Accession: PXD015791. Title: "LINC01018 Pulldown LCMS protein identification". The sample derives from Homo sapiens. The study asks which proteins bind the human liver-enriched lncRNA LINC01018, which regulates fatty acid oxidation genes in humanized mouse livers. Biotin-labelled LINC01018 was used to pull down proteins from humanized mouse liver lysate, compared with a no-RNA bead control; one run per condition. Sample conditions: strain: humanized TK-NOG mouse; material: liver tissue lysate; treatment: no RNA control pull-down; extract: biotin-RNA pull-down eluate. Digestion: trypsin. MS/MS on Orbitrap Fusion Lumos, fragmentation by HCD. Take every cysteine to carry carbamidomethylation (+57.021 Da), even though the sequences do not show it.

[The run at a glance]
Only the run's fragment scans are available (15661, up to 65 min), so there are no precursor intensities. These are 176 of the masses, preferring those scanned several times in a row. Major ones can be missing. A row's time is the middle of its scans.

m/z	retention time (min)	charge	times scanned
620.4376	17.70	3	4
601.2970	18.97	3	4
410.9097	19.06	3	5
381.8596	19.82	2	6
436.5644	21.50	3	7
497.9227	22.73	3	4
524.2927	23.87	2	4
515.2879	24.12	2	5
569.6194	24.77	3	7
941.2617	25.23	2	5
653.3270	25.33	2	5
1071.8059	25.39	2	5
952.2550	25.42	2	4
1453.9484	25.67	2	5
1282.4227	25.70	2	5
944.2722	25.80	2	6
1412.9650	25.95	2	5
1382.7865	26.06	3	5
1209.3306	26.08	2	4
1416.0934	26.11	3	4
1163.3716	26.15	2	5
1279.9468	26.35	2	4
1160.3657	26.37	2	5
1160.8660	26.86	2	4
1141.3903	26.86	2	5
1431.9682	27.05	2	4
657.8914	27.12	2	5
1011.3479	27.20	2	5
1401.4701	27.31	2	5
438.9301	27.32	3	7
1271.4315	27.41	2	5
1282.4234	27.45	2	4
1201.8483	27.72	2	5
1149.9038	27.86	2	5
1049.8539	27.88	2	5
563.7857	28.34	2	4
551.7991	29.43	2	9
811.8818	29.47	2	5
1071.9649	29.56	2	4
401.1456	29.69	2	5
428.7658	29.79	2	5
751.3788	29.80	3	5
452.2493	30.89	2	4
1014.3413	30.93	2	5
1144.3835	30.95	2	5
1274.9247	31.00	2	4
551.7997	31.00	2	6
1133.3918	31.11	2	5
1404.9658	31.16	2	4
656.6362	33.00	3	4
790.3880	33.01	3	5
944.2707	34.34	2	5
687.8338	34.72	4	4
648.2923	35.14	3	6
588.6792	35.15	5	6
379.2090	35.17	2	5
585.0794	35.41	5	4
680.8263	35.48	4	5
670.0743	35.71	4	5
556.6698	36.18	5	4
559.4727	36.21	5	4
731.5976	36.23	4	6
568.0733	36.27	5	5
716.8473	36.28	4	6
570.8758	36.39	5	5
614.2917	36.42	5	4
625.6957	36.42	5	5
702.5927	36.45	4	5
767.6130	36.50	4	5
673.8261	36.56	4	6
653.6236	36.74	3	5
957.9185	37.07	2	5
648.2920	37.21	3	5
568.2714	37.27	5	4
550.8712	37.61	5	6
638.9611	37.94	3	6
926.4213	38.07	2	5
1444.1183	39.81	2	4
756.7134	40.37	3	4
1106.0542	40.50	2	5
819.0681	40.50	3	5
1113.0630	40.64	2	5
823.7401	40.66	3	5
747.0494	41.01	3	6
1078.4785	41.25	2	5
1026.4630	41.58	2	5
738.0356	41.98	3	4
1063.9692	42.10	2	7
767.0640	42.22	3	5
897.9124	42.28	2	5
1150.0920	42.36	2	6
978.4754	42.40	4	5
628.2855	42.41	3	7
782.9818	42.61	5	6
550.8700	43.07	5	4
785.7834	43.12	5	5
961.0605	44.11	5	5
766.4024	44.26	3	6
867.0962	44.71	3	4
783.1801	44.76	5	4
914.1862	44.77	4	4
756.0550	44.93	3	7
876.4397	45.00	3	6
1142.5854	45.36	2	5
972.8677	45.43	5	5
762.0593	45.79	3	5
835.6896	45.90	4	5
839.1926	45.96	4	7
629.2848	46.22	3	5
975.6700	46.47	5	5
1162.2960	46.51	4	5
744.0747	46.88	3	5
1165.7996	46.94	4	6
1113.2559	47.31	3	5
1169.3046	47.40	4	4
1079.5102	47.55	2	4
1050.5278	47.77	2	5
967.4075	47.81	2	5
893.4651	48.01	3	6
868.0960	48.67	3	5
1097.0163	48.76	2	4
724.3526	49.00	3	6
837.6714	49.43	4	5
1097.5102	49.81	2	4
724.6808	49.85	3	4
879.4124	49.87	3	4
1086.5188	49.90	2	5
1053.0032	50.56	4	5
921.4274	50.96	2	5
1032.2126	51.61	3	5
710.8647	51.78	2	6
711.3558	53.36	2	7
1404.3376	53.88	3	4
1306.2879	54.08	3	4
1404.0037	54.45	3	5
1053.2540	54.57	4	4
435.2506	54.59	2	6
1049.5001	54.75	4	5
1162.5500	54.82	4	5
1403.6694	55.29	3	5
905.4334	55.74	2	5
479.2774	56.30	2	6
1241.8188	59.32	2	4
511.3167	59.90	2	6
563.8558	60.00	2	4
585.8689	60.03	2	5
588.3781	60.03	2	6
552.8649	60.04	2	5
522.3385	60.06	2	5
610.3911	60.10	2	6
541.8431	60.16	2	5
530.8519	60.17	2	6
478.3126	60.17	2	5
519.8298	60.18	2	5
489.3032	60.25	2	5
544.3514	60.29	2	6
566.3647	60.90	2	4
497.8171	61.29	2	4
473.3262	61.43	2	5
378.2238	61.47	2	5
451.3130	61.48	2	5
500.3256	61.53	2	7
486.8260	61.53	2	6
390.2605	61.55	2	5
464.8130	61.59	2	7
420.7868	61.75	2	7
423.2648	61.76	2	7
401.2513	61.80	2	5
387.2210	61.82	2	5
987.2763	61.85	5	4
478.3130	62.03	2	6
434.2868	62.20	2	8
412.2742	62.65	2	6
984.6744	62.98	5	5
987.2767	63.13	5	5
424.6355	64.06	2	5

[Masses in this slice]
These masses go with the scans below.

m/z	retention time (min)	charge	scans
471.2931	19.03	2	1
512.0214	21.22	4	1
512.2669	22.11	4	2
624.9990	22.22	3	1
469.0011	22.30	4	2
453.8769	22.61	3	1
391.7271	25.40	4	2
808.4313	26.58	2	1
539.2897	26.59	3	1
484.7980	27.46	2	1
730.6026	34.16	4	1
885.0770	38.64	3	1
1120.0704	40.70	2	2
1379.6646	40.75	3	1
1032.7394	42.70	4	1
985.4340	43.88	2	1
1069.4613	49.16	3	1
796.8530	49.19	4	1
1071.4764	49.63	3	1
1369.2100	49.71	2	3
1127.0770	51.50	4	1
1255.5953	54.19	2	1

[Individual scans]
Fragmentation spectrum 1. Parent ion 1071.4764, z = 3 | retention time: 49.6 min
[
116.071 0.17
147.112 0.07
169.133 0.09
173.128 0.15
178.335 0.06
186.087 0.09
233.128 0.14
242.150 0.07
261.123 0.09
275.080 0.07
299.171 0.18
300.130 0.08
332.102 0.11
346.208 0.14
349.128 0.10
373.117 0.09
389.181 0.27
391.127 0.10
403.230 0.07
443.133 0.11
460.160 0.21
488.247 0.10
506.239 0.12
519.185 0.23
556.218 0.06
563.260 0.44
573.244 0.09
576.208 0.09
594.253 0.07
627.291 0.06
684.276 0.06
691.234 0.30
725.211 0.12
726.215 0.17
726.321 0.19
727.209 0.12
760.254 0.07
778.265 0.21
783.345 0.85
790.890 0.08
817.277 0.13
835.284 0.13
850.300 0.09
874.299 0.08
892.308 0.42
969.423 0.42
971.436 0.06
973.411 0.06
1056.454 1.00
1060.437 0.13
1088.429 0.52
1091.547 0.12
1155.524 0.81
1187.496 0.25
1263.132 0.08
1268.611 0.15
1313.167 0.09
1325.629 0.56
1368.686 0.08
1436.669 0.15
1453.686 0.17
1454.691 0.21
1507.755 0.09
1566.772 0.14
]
Sequences that fit: no peptide assigned

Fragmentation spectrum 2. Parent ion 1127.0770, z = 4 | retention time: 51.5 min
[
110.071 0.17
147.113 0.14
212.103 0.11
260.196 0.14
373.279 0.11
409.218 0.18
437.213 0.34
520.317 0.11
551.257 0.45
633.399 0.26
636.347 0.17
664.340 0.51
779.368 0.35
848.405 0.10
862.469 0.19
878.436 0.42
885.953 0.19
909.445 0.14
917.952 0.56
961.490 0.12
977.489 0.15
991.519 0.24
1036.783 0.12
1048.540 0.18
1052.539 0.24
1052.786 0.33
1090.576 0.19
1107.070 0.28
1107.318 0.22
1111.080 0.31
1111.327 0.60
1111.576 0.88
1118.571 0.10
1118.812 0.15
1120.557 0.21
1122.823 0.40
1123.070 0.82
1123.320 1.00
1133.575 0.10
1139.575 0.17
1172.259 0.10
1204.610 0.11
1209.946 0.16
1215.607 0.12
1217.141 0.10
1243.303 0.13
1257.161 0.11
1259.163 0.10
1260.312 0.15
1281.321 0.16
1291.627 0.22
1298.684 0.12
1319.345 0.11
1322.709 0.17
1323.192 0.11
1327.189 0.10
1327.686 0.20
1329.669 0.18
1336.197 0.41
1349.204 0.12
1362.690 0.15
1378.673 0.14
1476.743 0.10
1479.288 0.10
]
Sequences that fit:
- LGEHNIDVLEGNEQFINAAK[Methyl]IITHPNFNGNTLDNDIM[Oxidation]LIK, probability 75%
Fragment ions: 1123.320 -> prec-NH3++++ 13C2; 1111.576 -> prec-CH4SO++++ 13C2; 1123.070 -> prec-NH3++++ 13C; 1111.327 -> prec-CH4SO++++ 13C; 917.952 -> y16++; 664.340 -> b6; 551.257 -> b5; 878.436 -> b8; 1336.197 -> b24++; 1122.823 -> prec-NH3++++; 779.368 -> b7; 437.213 -> b4; 1111.080 -> prec-CH4SO++++; 633.399 -> y5; 991.519 -> b9; 1291.627 -> b12; 1120.557 -> b10; 1327.686 -> b24-NH3++; 1090.576 -> y9; 885.953 -> y16-CH4SO++; 862.469 -> y7; 409.218 -> a4; 1048.540 -> b28+++; 636.347 -> a6; 110.071 -> imm(H); 1281.321 -> y34+++; 1209.946 -> y32+++; 977.489 -> y8; 1362.690 -> y12; 260.196 -> y2; 909.445 -> y16-NH3++; 147.113 -> y1; 961.490 -> b26+++; 1349.204 -> y24++; 520.317 -> y4; 212.103 -> int. PN; 373.279 -> y3; 1172.259 -> y31+++; 1327.189 -> b24-H2O++; 848.405 -> b15++; 1479.288 -> y26++; 1476.743 -> y13; 1217.141 -> b22++

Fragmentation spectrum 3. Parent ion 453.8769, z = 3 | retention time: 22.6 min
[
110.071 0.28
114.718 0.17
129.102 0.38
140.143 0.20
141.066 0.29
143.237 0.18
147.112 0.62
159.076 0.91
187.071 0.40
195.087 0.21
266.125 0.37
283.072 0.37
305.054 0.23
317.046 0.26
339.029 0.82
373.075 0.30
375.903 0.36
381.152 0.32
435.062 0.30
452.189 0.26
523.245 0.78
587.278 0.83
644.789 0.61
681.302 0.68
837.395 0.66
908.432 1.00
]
Sequences that fit:
- ADAGHAGVSANMMK, probability 90%
Fragment ions: 908.432 -> y9; 159.076 -> a2; 587.278 -> y12++; 681.302 -> y6; 837.395 -> b10; 147.112 -> y1; 644.789 -> y13++; 187.071 -> b2; 129.102 -> y1-H2O; 266.125 -> int. AGH; 381.152 -> int. DAGH; 110.071 -> imm(H); 452.189 -> b5; 195.087 -> int. GH

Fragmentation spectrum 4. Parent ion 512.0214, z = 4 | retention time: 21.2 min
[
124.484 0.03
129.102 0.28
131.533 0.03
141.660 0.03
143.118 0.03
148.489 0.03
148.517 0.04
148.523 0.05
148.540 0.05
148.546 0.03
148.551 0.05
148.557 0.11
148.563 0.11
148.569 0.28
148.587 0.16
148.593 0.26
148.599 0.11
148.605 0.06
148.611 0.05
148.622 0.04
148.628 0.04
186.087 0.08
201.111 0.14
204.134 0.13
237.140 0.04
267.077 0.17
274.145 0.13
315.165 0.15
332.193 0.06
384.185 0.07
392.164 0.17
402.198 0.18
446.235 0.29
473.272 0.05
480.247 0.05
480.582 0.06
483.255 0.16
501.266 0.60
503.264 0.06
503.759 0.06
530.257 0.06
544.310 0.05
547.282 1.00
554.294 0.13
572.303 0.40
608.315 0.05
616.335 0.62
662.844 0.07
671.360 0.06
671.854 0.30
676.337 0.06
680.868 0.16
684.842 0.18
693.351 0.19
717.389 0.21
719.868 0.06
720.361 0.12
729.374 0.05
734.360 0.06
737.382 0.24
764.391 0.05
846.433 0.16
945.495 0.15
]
Sequences that fit:
- KADSVANQGTKVEGITNQGK, probability 99%
Fragment ions: 547.282 -> y5; 616.335 -> y12++; 501.266 -> b5; 572.303 -> b6; 671.854 -> y13-NH3++; 446.235 -> y4; 129.102 -> y1-H2O; 737.382 -> y14++; 717.389 -> y7; 693.351 -> b14++; 402.198 -> b4; 684.842 -> b14-NH3++; 846.433 -> y8; 483.255 -> b5-H2O; 945.495 -> y9; 315.165 -> b3; 274.145 -> y5++; 554.294 -> b6-H2O; 204.134 -> y2; 186.087 -> int. AN; 384.185 -> b4-H2O; 671.360 -> y13-H2O++; 332.193 -> y3; 530.257 -> y5-NH3; 544.310 -> a6; 764.391 -> y15-NH3++; 473.272 -> a5

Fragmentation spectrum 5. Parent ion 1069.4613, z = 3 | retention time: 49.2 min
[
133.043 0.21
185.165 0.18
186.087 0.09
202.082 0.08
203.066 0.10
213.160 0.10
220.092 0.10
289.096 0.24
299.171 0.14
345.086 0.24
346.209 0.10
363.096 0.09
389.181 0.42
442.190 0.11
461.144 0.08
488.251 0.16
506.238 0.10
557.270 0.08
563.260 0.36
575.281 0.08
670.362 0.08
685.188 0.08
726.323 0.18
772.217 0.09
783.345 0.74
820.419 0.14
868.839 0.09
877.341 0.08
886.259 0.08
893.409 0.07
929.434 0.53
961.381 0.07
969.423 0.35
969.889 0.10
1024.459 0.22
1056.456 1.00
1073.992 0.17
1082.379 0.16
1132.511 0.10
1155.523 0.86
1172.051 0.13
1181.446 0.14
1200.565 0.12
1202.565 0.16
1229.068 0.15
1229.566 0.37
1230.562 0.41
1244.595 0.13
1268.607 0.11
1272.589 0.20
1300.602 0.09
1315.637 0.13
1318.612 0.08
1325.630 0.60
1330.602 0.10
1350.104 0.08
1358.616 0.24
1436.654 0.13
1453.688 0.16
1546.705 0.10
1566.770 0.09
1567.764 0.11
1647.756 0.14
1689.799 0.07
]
Sequences that fit:
- DSCQGDSGGPVVCNGQLQGIVSWGYGCAQK and a sodium ion in place of a proton (+21.982 Da), position not fixed by the fragments, probability 90%
Fragment ions: 1056.456 -> y9; 1155.523 -> y10; 783.345 -> y7; 1325.630 -> y12; 563.260 -> y5; 969.423 -> y8; 345.086 -> b3-H2O; 289.096 -> int. CQ; 1358.616 -> y26++; 133.043 -> imm(C(cam)); 726.323 -> y6; 185.165 -> int. IV-CO; 1453.688 -> y13; 1082.379 -> b11; 1181.446 -> b12; 299.171 -> int. GQL; 1436.654 -> y13-NH3; 1268.607 -> y11; 1567.764 -> y14 13C; 506.238 -> y4; 346.209 -> y3; 213.160 -> int. IV; 203.066 -> b2; 1566.770 -> y14; 363.096 -> b3; 186.087 -> int. QG; 772.217 -> b7; 685.188 -> b6; 1350.104 -> y26-NH3++; 202.082 -> int. SGG; 886.259 -> b9

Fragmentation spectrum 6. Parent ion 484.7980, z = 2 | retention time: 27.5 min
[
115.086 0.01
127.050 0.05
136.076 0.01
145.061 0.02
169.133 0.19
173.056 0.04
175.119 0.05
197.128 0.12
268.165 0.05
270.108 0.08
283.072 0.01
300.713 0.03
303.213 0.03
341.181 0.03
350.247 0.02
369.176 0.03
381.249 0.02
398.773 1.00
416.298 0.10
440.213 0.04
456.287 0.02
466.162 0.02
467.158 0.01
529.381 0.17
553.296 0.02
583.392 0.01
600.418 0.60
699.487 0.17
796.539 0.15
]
Sequences that fit:
- GDPVAILKR, probability 99%
Fragment ions: 398.773 -> y7++; 600.418 -> y5; 169.133 -> int. PV-CO; 699.487 -> y6; 529.381 -> y4; 796.539 -> y7; 197.128 -> int. PV; 416.298 -> y3; 270.108 -> b3; 175.119 -> y1; 268.165 -> int. PVA; 440.213 -> b5; 173.056 -> b2; 341.181 -> a4; 303.213 -> y2; 300.713 -> y5++; 369.176 -> b4; 381.249 -> int. PVAI; 350.247 -> y6++; 456.287 -> y8++; 145.061 -> a2; 553.296 -> b6; 583.392 -> y5-NH3

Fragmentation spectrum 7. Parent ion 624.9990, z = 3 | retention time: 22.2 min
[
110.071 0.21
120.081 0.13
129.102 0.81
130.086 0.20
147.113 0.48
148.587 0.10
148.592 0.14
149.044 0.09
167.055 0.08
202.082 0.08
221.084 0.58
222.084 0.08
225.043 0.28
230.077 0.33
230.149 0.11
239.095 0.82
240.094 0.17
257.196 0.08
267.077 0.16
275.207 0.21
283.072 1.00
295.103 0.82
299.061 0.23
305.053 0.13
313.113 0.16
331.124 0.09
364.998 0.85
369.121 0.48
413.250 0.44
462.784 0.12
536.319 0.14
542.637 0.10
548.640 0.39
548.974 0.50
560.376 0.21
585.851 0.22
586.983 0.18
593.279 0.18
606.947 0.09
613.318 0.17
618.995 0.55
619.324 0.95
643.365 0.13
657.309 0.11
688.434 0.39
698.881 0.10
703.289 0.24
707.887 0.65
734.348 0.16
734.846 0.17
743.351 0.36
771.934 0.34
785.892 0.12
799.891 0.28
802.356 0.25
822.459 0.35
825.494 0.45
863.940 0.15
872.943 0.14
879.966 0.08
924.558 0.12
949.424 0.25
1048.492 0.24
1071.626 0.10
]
Sequences that fit:
- NDTKEDVFVHQTAIKK, probability 99%
Fragment ions: 619.324 -> prec-NH3+++; 129.102 -> y1-H2O; 707.887 -> y12++; 618.995 -> prec-H2O+++; 548.974 -> y14+++ 13C; 147.113 -> y1; 825.494 -> y7; 413.250 -> y7++; 548.640 -> y14+++; 688.434 -> y6; 743.351 -> b13++; 822.459 -> y14++; 771.934 -> y13++; 230.077 -> b2; 799.891 -> b14++; 802.356 -> b7; 949.424 -> b8; 703.289 -> b6; 1048.492 -> b9; 585.851 -> y10++; 110.071 -> imm(H); 560.376 -> y5; 275.207 -> y2; 130.086 -> y1-NH3; 586.983 -> y15+++; 593.279 -> b10++; 734.846 -> b13-H2O++ 13C; 734.348 -> b13-H2O++; 313.113 -> b3-H2O; 863.940 -> b15++; 536.319 -> y9++; 120.081 -> imm(F); 643.365 -> y11++; 462.784 -> y8++; 924.558 -> y8; 230.149 -> int. TK; 657.309 -> b11++; 1071.626 -> y9; 698.881 -> y12-H2O++; 331.124 -> b3; 202.082 -> a2; 879.966 -> y15++; 257.196 -> y2-H2O

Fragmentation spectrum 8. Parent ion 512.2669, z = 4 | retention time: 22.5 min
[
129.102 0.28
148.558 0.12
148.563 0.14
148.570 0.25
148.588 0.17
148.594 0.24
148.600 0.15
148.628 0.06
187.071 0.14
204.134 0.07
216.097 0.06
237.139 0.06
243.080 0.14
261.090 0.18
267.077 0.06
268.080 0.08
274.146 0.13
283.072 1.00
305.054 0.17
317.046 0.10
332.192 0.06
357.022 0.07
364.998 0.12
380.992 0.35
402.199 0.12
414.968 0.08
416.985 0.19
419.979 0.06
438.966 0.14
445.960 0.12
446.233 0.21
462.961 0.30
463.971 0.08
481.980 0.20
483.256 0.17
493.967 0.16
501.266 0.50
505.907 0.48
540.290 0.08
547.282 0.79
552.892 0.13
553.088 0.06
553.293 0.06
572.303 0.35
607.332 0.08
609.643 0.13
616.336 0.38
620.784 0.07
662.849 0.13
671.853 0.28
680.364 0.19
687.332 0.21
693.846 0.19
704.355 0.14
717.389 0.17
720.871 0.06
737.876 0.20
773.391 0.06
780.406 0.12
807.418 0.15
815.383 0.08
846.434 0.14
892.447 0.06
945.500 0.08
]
Compared with scan 4, the neutral mass is about 0.98 Da heavier. Recurring here: scan 4's y3, y4, y5, y5++, y7, y8, y9 and y12++. Moved by the same mass, divided by the ion's charge: scan 4's b14++ to 693.846, y14++ to 737.876.
Sequences that fit:
- KADSVAN[Deamidated]QGTKVEGITNQGK, probability 98%
Fragment ions: 547.282 -> y5; 501.266 -> b5; 616.336 -> y12++; 572.303 -> b6; 129.102 -> y1-H2O; 671.853 -> y13-NH3++; 446.233 -> y4; 687.332 -> b7; 737.876 -> y14++; 680.364 -> y13++; 693.846 -> b14++; 483.256 -> b5-H2O; 717.389 -> y7; 846.434 -> y8; 274.146 -> y5++; 402.199 -> b4; 607.332 -> y12-H2O++; 945.500 -> y9; 815.383 -> b8; 204.134 -> y2; 332.192 -> y3; 773.391 -> y15++

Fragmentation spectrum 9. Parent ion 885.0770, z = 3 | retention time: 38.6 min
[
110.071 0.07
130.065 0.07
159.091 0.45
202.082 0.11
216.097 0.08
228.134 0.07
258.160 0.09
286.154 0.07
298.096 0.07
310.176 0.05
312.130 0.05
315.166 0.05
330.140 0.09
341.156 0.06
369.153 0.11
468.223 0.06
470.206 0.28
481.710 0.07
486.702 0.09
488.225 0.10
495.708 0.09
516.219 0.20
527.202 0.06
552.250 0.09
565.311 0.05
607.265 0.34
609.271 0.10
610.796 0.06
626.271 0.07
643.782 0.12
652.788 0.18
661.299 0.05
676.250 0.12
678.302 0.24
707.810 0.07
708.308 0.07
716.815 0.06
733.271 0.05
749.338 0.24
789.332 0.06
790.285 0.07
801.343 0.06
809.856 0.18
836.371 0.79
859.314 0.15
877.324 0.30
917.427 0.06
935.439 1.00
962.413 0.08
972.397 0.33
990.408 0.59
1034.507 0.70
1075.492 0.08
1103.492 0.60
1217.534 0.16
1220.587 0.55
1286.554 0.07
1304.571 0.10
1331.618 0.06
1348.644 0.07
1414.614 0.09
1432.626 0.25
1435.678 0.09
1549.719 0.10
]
Sequences that fit: none found

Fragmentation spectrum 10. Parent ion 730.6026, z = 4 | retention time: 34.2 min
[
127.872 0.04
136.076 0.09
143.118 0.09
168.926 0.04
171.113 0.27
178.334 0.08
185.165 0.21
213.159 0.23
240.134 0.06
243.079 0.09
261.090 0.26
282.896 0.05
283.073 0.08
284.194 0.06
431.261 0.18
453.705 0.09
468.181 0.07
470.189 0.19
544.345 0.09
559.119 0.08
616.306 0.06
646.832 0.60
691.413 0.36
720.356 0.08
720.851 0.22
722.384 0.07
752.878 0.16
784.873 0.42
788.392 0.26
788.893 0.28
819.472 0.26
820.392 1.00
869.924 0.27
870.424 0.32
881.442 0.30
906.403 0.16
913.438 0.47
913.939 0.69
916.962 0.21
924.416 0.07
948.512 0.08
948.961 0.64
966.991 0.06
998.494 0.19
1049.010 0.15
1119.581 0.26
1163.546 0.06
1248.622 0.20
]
Sequences that fit:
- VALSECYTVASVAEM[Oxidation]PQNYRPHPQR, probability 90%
Fragment ions: 820.392 -> y13++; 913.939 -> y15++ 13C; 948.961 -> y16++; 646.832 -> y10++; 913.438 -> y15++; 784.873 -> y12++; 870.424 -> y14++ 13C; 881.442 -> y15-CH4SO++; 788.893 -> y13-CH4SO++ 13C; 171.113 -> b2; 869.924 -> y14++; 788.392 -> y13-CH4SO++; 916.962 -> y16-CH4SO++; 998.494 -> y17++; 906.403 -> b8-H2O; 752.878 -> y12-CH4SO++; 1049.010 -> y18++; 143.118 -> a2; 136.076 -> imm(Y); 720.356 -> y11++; 924.416 -> b8; 1163.546 -> b11-H2O; 284.194 -> b3

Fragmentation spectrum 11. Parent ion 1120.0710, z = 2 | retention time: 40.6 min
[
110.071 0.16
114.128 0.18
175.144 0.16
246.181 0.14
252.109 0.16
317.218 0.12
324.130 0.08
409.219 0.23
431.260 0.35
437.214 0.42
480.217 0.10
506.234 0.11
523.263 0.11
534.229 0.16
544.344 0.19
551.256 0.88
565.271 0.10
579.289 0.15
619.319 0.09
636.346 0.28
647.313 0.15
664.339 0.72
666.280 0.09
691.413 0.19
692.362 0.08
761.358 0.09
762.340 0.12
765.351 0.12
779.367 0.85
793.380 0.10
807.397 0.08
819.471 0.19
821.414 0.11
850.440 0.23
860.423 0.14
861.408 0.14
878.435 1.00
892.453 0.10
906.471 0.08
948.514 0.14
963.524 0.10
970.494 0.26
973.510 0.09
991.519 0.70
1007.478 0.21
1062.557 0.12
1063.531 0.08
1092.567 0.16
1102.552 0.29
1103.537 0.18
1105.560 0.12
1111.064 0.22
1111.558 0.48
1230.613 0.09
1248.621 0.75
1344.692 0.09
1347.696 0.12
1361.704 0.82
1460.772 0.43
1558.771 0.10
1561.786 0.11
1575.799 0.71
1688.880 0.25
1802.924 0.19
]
Sequences that fit: no peptide assigned

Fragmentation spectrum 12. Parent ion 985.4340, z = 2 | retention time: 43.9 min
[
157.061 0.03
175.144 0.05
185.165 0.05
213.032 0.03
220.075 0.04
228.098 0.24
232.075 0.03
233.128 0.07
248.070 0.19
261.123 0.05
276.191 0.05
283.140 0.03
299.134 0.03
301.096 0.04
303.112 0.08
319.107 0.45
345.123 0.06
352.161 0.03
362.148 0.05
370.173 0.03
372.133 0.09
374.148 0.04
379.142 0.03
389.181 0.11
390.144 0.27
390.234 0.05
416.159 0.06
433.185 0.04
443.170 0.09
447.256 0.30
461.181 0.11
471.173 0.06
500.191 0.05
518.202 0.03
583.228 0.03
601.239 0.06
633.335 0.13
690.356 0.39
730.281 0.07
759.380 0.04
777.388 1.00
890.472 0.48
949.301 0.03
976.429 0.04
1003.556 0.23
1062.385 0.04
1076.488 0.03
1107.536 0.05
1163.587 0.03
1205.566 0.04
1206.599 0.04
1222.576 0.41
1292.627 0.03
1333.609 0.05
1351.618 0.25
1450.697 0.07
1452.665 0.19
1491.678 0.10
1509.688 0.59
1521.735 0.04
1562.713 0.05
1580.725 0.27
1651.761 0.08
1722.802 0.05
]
Sequences that fit:
- SCAAAGTECLISGWGNTKS, probability 90%
Fragment ions: 1509.688 -> y14; 319.107 -> b3; 1222.576 -> y11; 390.144 -> b4; 1580.725 -> y15; 1351.618 -> y12; 1452.665 -> y13; 248.070 -> b2; 461.181 -> b5; 1491.678 -> y14-H2O; 443.170 -> b5-H2O; 372.133 -> b4-H2O; 303.112 -> int. CAA; 1651.761 -> y16; 730.281 -> b8-H2O; 601.239 -> b7-H2O; 500.191 -> b6-H2O; 1562.713 -> y15-H2O; 362.148 -> a4; 1333.609 -> y12-H2O; 1722.802 -> y17; 374.148 -> int. CAAA; 433.185 -> a5; 301.096 -> b3-H2O; 976.429 -> prec-H2O++; 220.075 -> a2; 1205.566 -> y11-NH3; 232.075 -> int. CA; 518.202 -> b6

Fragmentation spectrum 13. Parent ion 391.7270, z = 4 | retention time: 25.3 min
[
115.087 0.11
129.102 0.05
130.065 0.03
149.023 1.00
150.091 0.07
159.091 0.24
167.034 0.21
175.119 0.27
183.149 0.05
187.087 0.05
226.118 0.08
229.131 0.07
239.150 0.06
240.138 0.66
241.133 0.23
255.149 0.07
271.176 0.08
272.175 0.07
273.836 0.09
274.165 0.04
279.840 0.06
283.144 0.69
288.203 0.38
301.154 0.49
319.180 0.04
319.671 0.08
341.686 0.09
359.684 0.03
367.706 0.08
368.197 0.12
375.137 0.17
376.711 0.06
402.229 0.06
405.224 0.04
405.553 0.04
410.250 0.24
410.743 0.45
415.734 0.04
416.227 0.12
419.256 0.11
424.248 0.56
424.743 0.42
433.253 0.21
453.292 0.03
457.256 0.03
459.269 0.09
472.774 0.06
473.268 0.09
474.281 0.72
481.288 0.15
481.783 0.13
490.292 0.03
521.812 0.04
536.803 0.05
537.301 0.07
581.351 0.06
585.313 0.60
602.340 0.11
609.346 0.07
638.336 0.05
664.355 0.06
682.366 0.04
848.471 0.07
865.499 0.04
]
Sequences that fit:
- QKQNRPIPQWIR, probability 99%
Fragment ions: 474.281 -> y3; 585.313 -> y4-NH3; 424.248 -> b7-H2O++; 424.743 -> b7-NH3++; 288.203 -> y2; 175.119 -> y1; 159.091 -> imm(W); 433.253 -> b7++; 481.288 -> int. NRPI; 481.783 -> b8++; 602.340 -> y4; 473.268 -> b8-NH3++; 341.686 -> y5-NH3++; 226.118 -> int. PQ; 271.176 -> y2-NH3; 319.671 -> b5-NH3++; 367.706 -> b6-H2O++; 848.471 -> b7-NH3; 229.131 -> y3-NH3++; 537.301 -> b9-NH3++; 376.711 -> b6++; 239.150 -> b2-H2O; 472.774 -> b8-H2O++; 536.803 -> b9-H2O++; 638.336 -> b5-NH3; 865.499 -> b7; 682.366 -> y5-NH3; 319.180 -> b5-H2O++; 457.256 -> y3-NH3

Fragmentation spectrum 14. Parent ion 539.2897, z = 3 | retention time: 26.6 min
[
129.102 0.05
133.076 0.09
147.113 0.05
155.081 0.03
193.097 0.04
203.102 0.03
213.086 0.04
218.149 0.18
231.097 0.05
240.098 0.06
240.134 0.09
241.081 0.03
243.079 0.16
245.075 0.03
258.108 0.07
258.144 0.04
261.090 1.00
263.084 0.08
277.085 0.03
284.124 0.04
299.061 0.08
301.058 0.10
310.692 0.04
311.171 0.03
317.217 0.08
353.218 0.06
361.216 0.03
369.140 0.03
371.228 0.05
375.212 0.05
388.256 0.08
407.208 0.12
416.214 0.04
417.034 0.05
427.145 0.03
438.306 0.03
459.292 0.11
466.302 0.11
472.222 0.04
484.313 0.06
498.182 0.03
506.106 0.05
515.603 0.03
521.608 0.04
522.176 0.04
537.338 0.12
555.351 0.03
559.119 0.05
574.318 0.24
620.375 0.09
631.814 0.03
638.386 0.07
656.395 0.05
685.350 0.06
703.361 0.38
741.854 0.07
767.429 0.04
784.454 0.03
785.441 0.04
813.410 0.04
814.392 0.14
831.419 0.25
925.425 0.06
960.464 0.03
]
Sequences that fit:
- EKLLATEQEDAAVAK, probability 99%
Fragment ions: 703.361 -> y7; 831.419 -> y8; 574.318 -> y6; 218.149 -> y2; 814.392 -> y8-NH3; 407.208 -> y8-H2O++; 537.338 -> b5-H2O; 466.302 -> b4-H2O; 459.292 -> y5; 240.134 -> b2-H2O; 388.256 -> y4; 317.217 -> y3; 258.108 -> int. EQ; 638.386 -> b6-H2O; 353.218 -> b3-H2O; 484.313 -> b4; 240.098 -> int. EQ-H2O; 685.350 -> y7-H2O; 147.113 -> y1; 231.097 -> int. TE; 129.102 -> y1-H2O; 371.228 -> b3; 656.395 -> b6; 767.429 -> b7-H2O; 785.441 -> b7; 258.144 -> b2; 472.222 -> y9-NH3++; 813.410 -> y8-H2O; 213.086 -> int. TE-H2O; 416.214 -> y8++; 960.464 -> y9; 555.351 -> b5; 203.102 -> int. TE-CO; 245.075 -> int. ED

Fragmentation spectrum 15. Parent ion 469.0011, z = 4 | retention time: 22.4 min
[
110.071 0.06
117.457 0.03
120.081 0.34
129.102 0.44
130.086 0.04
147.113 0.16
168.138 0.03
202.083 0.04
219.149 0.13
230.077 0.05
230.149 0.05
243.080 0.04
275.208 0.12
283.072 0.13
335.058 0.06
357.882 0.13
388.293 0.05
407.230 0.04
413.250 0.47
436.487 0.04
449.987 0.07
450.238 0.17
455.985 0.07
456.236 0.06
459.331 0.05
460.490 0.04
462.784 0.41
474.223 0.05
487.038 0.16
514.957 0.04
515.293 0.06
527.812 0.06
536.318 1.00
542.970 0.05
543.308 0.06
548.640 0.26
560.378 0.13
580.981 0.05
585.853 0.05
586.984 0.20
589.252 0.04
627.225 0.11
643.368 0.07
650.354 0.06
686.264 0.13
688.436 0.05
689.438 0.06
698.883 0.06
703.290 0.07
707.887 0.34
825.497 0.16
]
Same neutral mass as scan 7, in a different charge state and at about the same time. Shared peaks include scan 7's y7++, y8++, y9++, y10++, y11++, y12++, y14+++ and y15+++.
Sequences that fit:
- NDTKEDVFVHQTAIKK, probability 99%
Fragment ions: 536.318 -> y9++; 413.250 -> y7++; 129.102 -> y1-H2O; 462.784 -> y8++; 120.081 -> imm(F); 707.887 -> y12++; 548.640 -> y14+++; 586.984 -> y15+++; 147.113 -> y1; 825.497 -> y7; 686.264 -> b6-NH3; 357.882 -> y9+++; 560.378 -> y5; 275.208 -> y2; 703.290 -> b6; 643.368 -> y11++; 110.071 -> imm(H); 515.293 -> y13+++ 13C; 527.812 -> y9-NH3++; 698.883 -> y12-H2O++; 688.436 -> y6; 474.223 -> int. DTKE; 388.293 -> y3; 459.331 -> y4; 585.853 -> y10++; 230.077 -> b2; 230.149 -> y6+++; 514.957 -> y13+++; 130.086 -> y1-NH3; 202.083 -> a2

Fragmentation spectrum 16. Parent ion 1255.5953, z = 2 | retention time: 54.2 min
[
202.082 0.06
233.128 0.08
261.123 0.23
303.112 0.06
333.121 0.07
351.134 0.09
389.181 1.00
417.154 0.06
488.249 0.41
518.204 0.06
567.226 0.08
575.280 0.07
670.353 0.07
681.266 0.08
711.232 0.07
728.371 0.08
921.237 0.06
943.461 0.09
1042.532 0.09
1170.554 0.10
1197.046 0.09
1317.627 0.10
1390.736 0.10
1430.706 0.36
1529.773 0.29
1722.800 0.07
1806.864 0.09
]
Sequences that fit: none found

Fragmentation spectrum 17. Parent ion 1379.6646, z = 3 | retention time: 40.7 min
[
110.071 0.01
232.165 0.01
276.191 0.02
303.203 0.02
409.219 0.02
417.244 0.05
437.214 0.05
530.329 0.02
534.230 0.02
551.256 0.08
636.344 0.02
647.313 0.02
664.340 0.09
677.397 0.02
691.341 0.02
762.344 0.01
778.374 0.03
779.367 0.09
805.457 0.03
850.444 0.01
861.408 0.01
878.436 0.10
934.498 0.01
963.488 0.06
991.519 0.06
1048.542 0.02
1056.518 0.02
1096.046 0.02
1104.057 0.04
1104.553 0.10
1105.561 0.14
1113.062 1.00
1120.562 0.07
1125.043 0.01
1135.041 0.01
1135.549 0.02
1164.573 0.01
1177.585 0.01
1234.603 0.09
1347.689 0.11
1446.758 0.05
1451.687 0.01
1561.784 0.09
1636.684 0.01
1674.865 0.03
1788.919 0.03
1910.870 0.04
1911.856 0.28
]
Sequences that fit:
- LGEHNIDVLEGNEQFINAAKIITHPNFNGNTLDNDIM[Oxidation], probability 60%
Fragment ions: 878.436 -> b8; 664.340 -> b6; 779.367 -> b7; 551.256 -> b5; 1120.562 -> b10; 991.519 -> b9; 437.214 -> b4; 636.344 -> a6; 409.219 -> a4; 647.313 -> b6-NH3; 534.230 -> b5-NH3; 850.444 -> a8; 762.344 -> b7-NH3; 110.071 -> imm(H); 861.408 -> b8-NH3; 1177.585 -> b11

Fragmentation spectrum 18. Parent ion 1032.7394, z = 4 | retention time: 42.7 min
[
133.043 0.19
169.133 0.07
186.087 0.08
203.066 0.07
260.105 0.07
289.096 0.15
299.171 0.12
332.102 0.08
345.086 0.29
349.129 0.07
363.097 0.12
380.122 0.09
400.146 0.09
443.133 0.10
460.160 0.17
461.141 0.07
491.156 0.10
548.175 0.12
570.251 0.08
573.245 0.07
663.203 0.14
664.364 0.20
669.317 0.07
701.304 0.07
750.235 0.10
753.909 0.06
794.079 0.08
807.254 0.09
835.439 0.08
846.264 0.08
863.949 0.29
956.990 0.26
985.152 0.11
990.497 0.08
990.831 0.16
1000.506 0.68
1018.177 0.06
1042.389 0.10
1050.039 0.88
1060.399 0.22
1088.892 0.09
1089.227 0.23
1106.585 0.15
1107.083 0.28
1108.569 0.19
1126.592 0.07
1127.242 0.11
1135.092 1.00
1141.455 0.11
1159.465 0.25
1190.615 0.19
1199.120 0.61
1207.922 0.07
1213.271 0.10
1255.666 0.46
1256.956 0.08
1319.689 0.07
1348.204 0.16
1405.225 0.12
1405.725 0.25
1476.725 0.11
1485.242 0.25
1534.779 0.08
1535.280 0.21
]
Sequences that fit:
- DSCQGDSGGPVVCNGQLQGIVSWGYGCAQK[Dimethyl]NK[Dimethyl]PGVYTK, probability 85%
Fragment ions: 1135.092 -> y20++; 1050.039 -> y18++; 1000.506 -> y17++; 1199.120 -> y21++; 1255.666 -> y22++; 345.086 -> b3-H2O; 863.949 -> y15++; 1107.083 -> y19++ 13C; 956.990 -> y16++; 1405.725 -> y25++ 13C; 1485.242 -> y26++; 1159.465 -> b12; 1089.227 -> y29+++ 13C; 1060.399 -> b11; 1535.280 -> y27++ 13C; 664.364 -> y6; 133.043 -> imm(C(cam)); 1190.615 -> y21-NH3++; 460.160 -> int. CNGQ; 1348.204 -> y24++; 990.831 -> y26+++ 13C; 289.096 -> int. CQ; 1106.585 -> y19++; 663.203 -> b6; 1405.225 -> y25++; 363.097 -> b3; 548.175 -> b5; 299.171 -> int. GQL; 1141.455 -> b12-H2O; 1476.725 -> y26-NH3++; 750.235 -> b7; 1213.271 -> y34+++; 1042.389 -> b11-H2O; 491.156 -> b4; 1088.892 -> y29+++; 807.254 -> b8; 846.264 -> b9-H2O; 332.102 -> int. CNG; 1534.779 -> y27++; 990.497 -> y26+++; 835.439 -> y14++; 186.087 -> int. QG; 1319.689 -> y23++; 203.066 -> b2; 260.105 -> int. VC; 753.909 -> y13++

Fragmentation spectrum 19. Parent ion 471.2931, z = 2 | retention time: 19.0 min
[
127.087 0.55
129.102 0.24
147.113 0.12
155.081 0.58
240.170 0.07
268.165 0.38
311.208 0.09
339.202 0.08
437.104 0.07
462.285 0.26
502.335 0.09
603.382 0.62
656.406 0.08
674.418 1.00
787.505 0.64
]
Sequences that fit:
- GPLATGGIKK, probability 99%
Fragment ions: 674.418 -> y7; 787.505 -> y8; 603.382 -> y6; 155.081 -> b2; 127.087 -> a2; 268.165 -> b3; 462.285 -> prec-H2O++; 129.102 -> y1-H2O; 147.113 -> y1; 502.335 -> y5; 311.208 -> a4; 339.202 -> b4; 656.406 -> y7-H2O; 240.170 -> a3

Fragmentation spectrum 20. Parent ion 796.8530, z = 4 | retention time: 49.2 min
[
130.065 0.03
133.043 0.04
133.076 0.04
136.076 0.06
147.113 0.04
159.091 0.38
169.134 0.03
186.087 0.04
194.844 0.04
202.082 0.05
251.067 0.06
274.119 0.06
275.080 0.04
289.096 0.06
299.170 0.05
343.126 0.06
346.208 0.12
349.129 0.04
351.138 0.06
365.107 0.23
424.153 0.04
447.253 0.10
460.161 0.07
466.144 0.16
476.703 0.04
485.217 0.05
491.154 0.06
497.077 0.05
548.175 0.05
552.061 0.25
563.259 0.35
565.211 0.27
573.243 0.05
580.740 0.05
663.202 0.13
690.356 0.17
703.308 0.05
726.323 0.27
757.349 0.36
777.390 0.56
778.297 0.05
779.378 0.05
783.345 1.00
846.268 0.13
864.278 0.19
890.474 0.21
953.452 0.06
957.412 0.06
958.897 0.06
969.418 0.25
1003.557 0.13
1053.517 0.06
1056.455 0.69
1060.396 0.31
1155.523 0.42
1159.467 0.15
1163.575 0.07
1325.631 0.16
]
Against scan 5, the neutral mass is about 21.98 Da lighter. Recurring here: that scan's y3, y5, y6, y7, y8, y9, y10 and y12. Moved by the same mass: that scan's b6 to 663.202, b9 to 864.278, b11 to 1060.396, b12 to 1159.467.
Sequences that fit:
- DSCQGDSGGPVVCNGQLQGIVSWGYGCAQK, probability 99%
Fragment ions: 783.345 -> y7; 1056.455 -> y9; 1155.523 -> y10; 159.091 -> imm(W); 563.259 -> y5; 1060.396 -> b11; 726.323 -> y6; 969.418 -> y8; 864.278 -> b9; 1325.631 -> y12; 1159.467 -> b12; 663.202 -> b6; 846.268 -> b9-H2O; 346.208 -> y3; 460.161 -> int. CNGQ; 136.076 -> imm(Y); 491.154 -> b4; 289.096 -> int. CQ; 274.119 -> int. SW; 202.082 -> int. SGG; 485.217 -> y8++; 299.170 -> int. GQL; 548.175 -> b5; 476.703 -> y8-NH3++; 147.113 -> y1; 275.080 -> int. CN; 186.087 -> int. QG; 133.043 -> imm(C(cam))

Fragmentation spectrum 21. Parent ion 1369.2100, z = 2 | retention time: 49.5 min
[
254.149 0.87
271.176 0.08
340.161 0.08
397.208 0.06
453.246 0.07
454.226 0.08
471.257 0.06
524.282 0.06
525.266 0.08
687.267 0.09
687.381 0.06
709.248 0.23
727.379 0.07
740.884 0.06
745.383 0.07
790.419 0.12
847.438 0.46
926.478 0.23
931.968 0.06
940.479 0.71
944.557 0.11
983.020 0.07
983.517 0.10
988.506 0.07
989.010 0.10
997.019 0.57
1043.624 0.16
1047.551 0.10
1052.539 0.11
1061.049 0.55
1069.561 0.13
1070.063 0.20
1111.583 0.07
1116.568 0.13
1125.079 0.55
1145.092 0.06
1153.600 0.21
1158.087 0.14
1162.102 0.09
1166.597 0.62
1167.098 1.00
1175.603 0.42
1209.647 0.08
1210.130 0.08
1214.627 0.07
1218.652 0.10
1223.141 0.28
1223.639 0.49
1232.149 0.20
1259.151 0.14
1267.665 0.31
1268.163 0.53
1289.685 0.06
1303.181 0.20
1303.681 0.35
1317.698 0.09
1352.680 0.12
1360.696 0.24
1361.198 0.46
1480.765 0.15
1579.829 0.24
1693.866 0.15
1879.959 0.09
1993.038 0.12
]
Sequences that fit:
- NK[Dimethyl]PGVYTK[Dimethyl]VCNYVNWIQQTIAAN, probability 85%
Fragment ions: 1167.098 -> b19-NH3++; 254.149 -> b2-NH3; 940.479 -> b15++; 1166.597 -> b19-H2O++; 997.019 -> b16++; 1125.079 -> b18++; 1061.049 -> b17++; 1268.163 -> b21++ 13C; 1223.639 -> b20-NH3++; 847.438 -> b14++; 1361.198 -> prec-NH3++ 13C; 1175.603 -> b19++; 1303.681 -> y22-NH3++; 1267.665 -> b21++; 1223.141 -> b20-H2O++; 1579.829 -> b13; 1360.696 -> prec-NH3++; 1232.149 -> b20++; 1303.181 -> b22++; 1043.624 -> b9; 1480.765 -> b12; 1693.866 -> b14; 1259.151 -> b21-NH3++; 1116.568 -> b18-NH3++; 1993.038 -> b16; 790.419 -> b13++; 944.557 -> b8; 1052.539 -> b17-NH3++; 989.010 -> b16-NH3++ 13C; 1879.959 -> b15; 1317.698 -> b11; 271.176 -> b2; 988.506 -> b16-NH3++; 727.379 -> y7-H2O; 745.383 -> y7; 931.968 -> b15-NH3++; 740.884 -> b12++; 687.381 -> b6; 471.257 -> y5-H2O

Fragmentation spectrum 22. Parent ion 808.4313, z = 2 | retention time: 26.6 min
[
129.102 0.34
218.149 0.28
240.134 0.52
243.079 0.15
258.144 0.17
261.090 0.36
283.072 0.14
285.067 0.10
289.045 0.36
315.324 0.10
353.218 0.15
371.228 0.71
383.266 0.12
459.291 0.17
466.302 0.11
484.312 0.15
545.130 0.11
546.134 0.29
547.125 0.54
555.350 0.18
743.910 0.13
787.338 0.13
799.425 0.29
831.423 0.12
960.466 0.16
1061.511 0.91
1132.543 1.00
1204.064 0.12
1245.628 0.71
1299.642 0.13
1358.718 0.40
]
The same neutral mass as scan 14, at another charge and at about the same time. Recurring here: scan 14's b2, b3, b4, b5, y2, y5, y8 and y9.
Sequences that fit:
- EKLLATEQEDAAVAK, probability 99%
Fragment ions: 1132.543 -> y11; 1061.511 -> y10; 1245.628 -> y12; 371.228 -> b3; 240.134 -> b2-H2O; 1358.718 -> y13; 129.102 -> y1-H2O; 799.425 -> prec-H2O++; 218.149 -> y2; 555.350 -> b5; 459.291 -> y5; 258.144 -> b2; 960.466 -> y9; 353.218 -> b3-H2O; 484.312 -> b4; 1299.642 -> b12; 743.910 -> y14++; 831.423 -> y8; 466.302 -> b4-H2O

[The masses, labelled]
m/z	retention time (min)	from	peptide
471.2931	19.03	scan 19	GPLATGGIKK
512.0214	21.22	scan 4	KADSVANQGTKVEGITNQGK
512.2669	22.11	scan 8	KADSVAN[Deamidated]QGTKVEGITNQGK
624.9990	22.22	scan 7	NDTKEDVFVHQTAIKK
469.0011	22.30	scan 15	NDTKEDVFVHQTAIKK
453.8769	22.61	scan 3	ADAGHAGVSANMMK
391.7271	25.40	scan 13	QKQNRPIPQWIR
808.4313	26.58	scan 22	EKLLATEQEDAAVAK
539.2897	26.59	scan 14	EKLLATEQEDAAVAK
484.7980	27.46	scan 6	GDPVAILKR
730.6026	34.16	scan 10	VALSECYTVASVAEM[Oxidation]PQNYRPHPQR
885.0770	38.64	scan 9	not assigned
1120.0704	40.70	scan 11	not assigned
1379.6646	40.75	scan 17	LGEHNIDVLEGNEQFINAAKIITHPNFNGNTLDNDIM[Oxidation] (uncertain)
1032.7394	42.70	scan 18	DSCQGDSGGPVVCNGQLQGIVSWGYGCAQK[Dimethyl]NK[Dimethyl]PGVYTK
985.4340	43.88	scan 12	SCAAAGTECLISGWGNTKS
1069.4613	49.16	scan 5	DSCQGDSGGPVVCNGQLQGIVSWGYGCAQK plus a sodium ion in place of a proton (+21.982 Da), site not determined
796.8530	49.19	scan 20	DSCQGDSGGPVVCNGQLQGIVSWGYGCAQK
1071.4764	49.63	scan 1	not assigned
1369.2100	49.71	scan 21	NK[Dimethyl]PGVYTK[Dimethyl]VCNYVNWIQQTIAAN
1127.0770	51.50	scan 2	LGEHNIDVLEGNEQFINAAK[Methyl]IITHPNFNGNTLDNDIM[Oxidation]LIK (uncertain)
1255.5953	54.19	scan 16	not assigned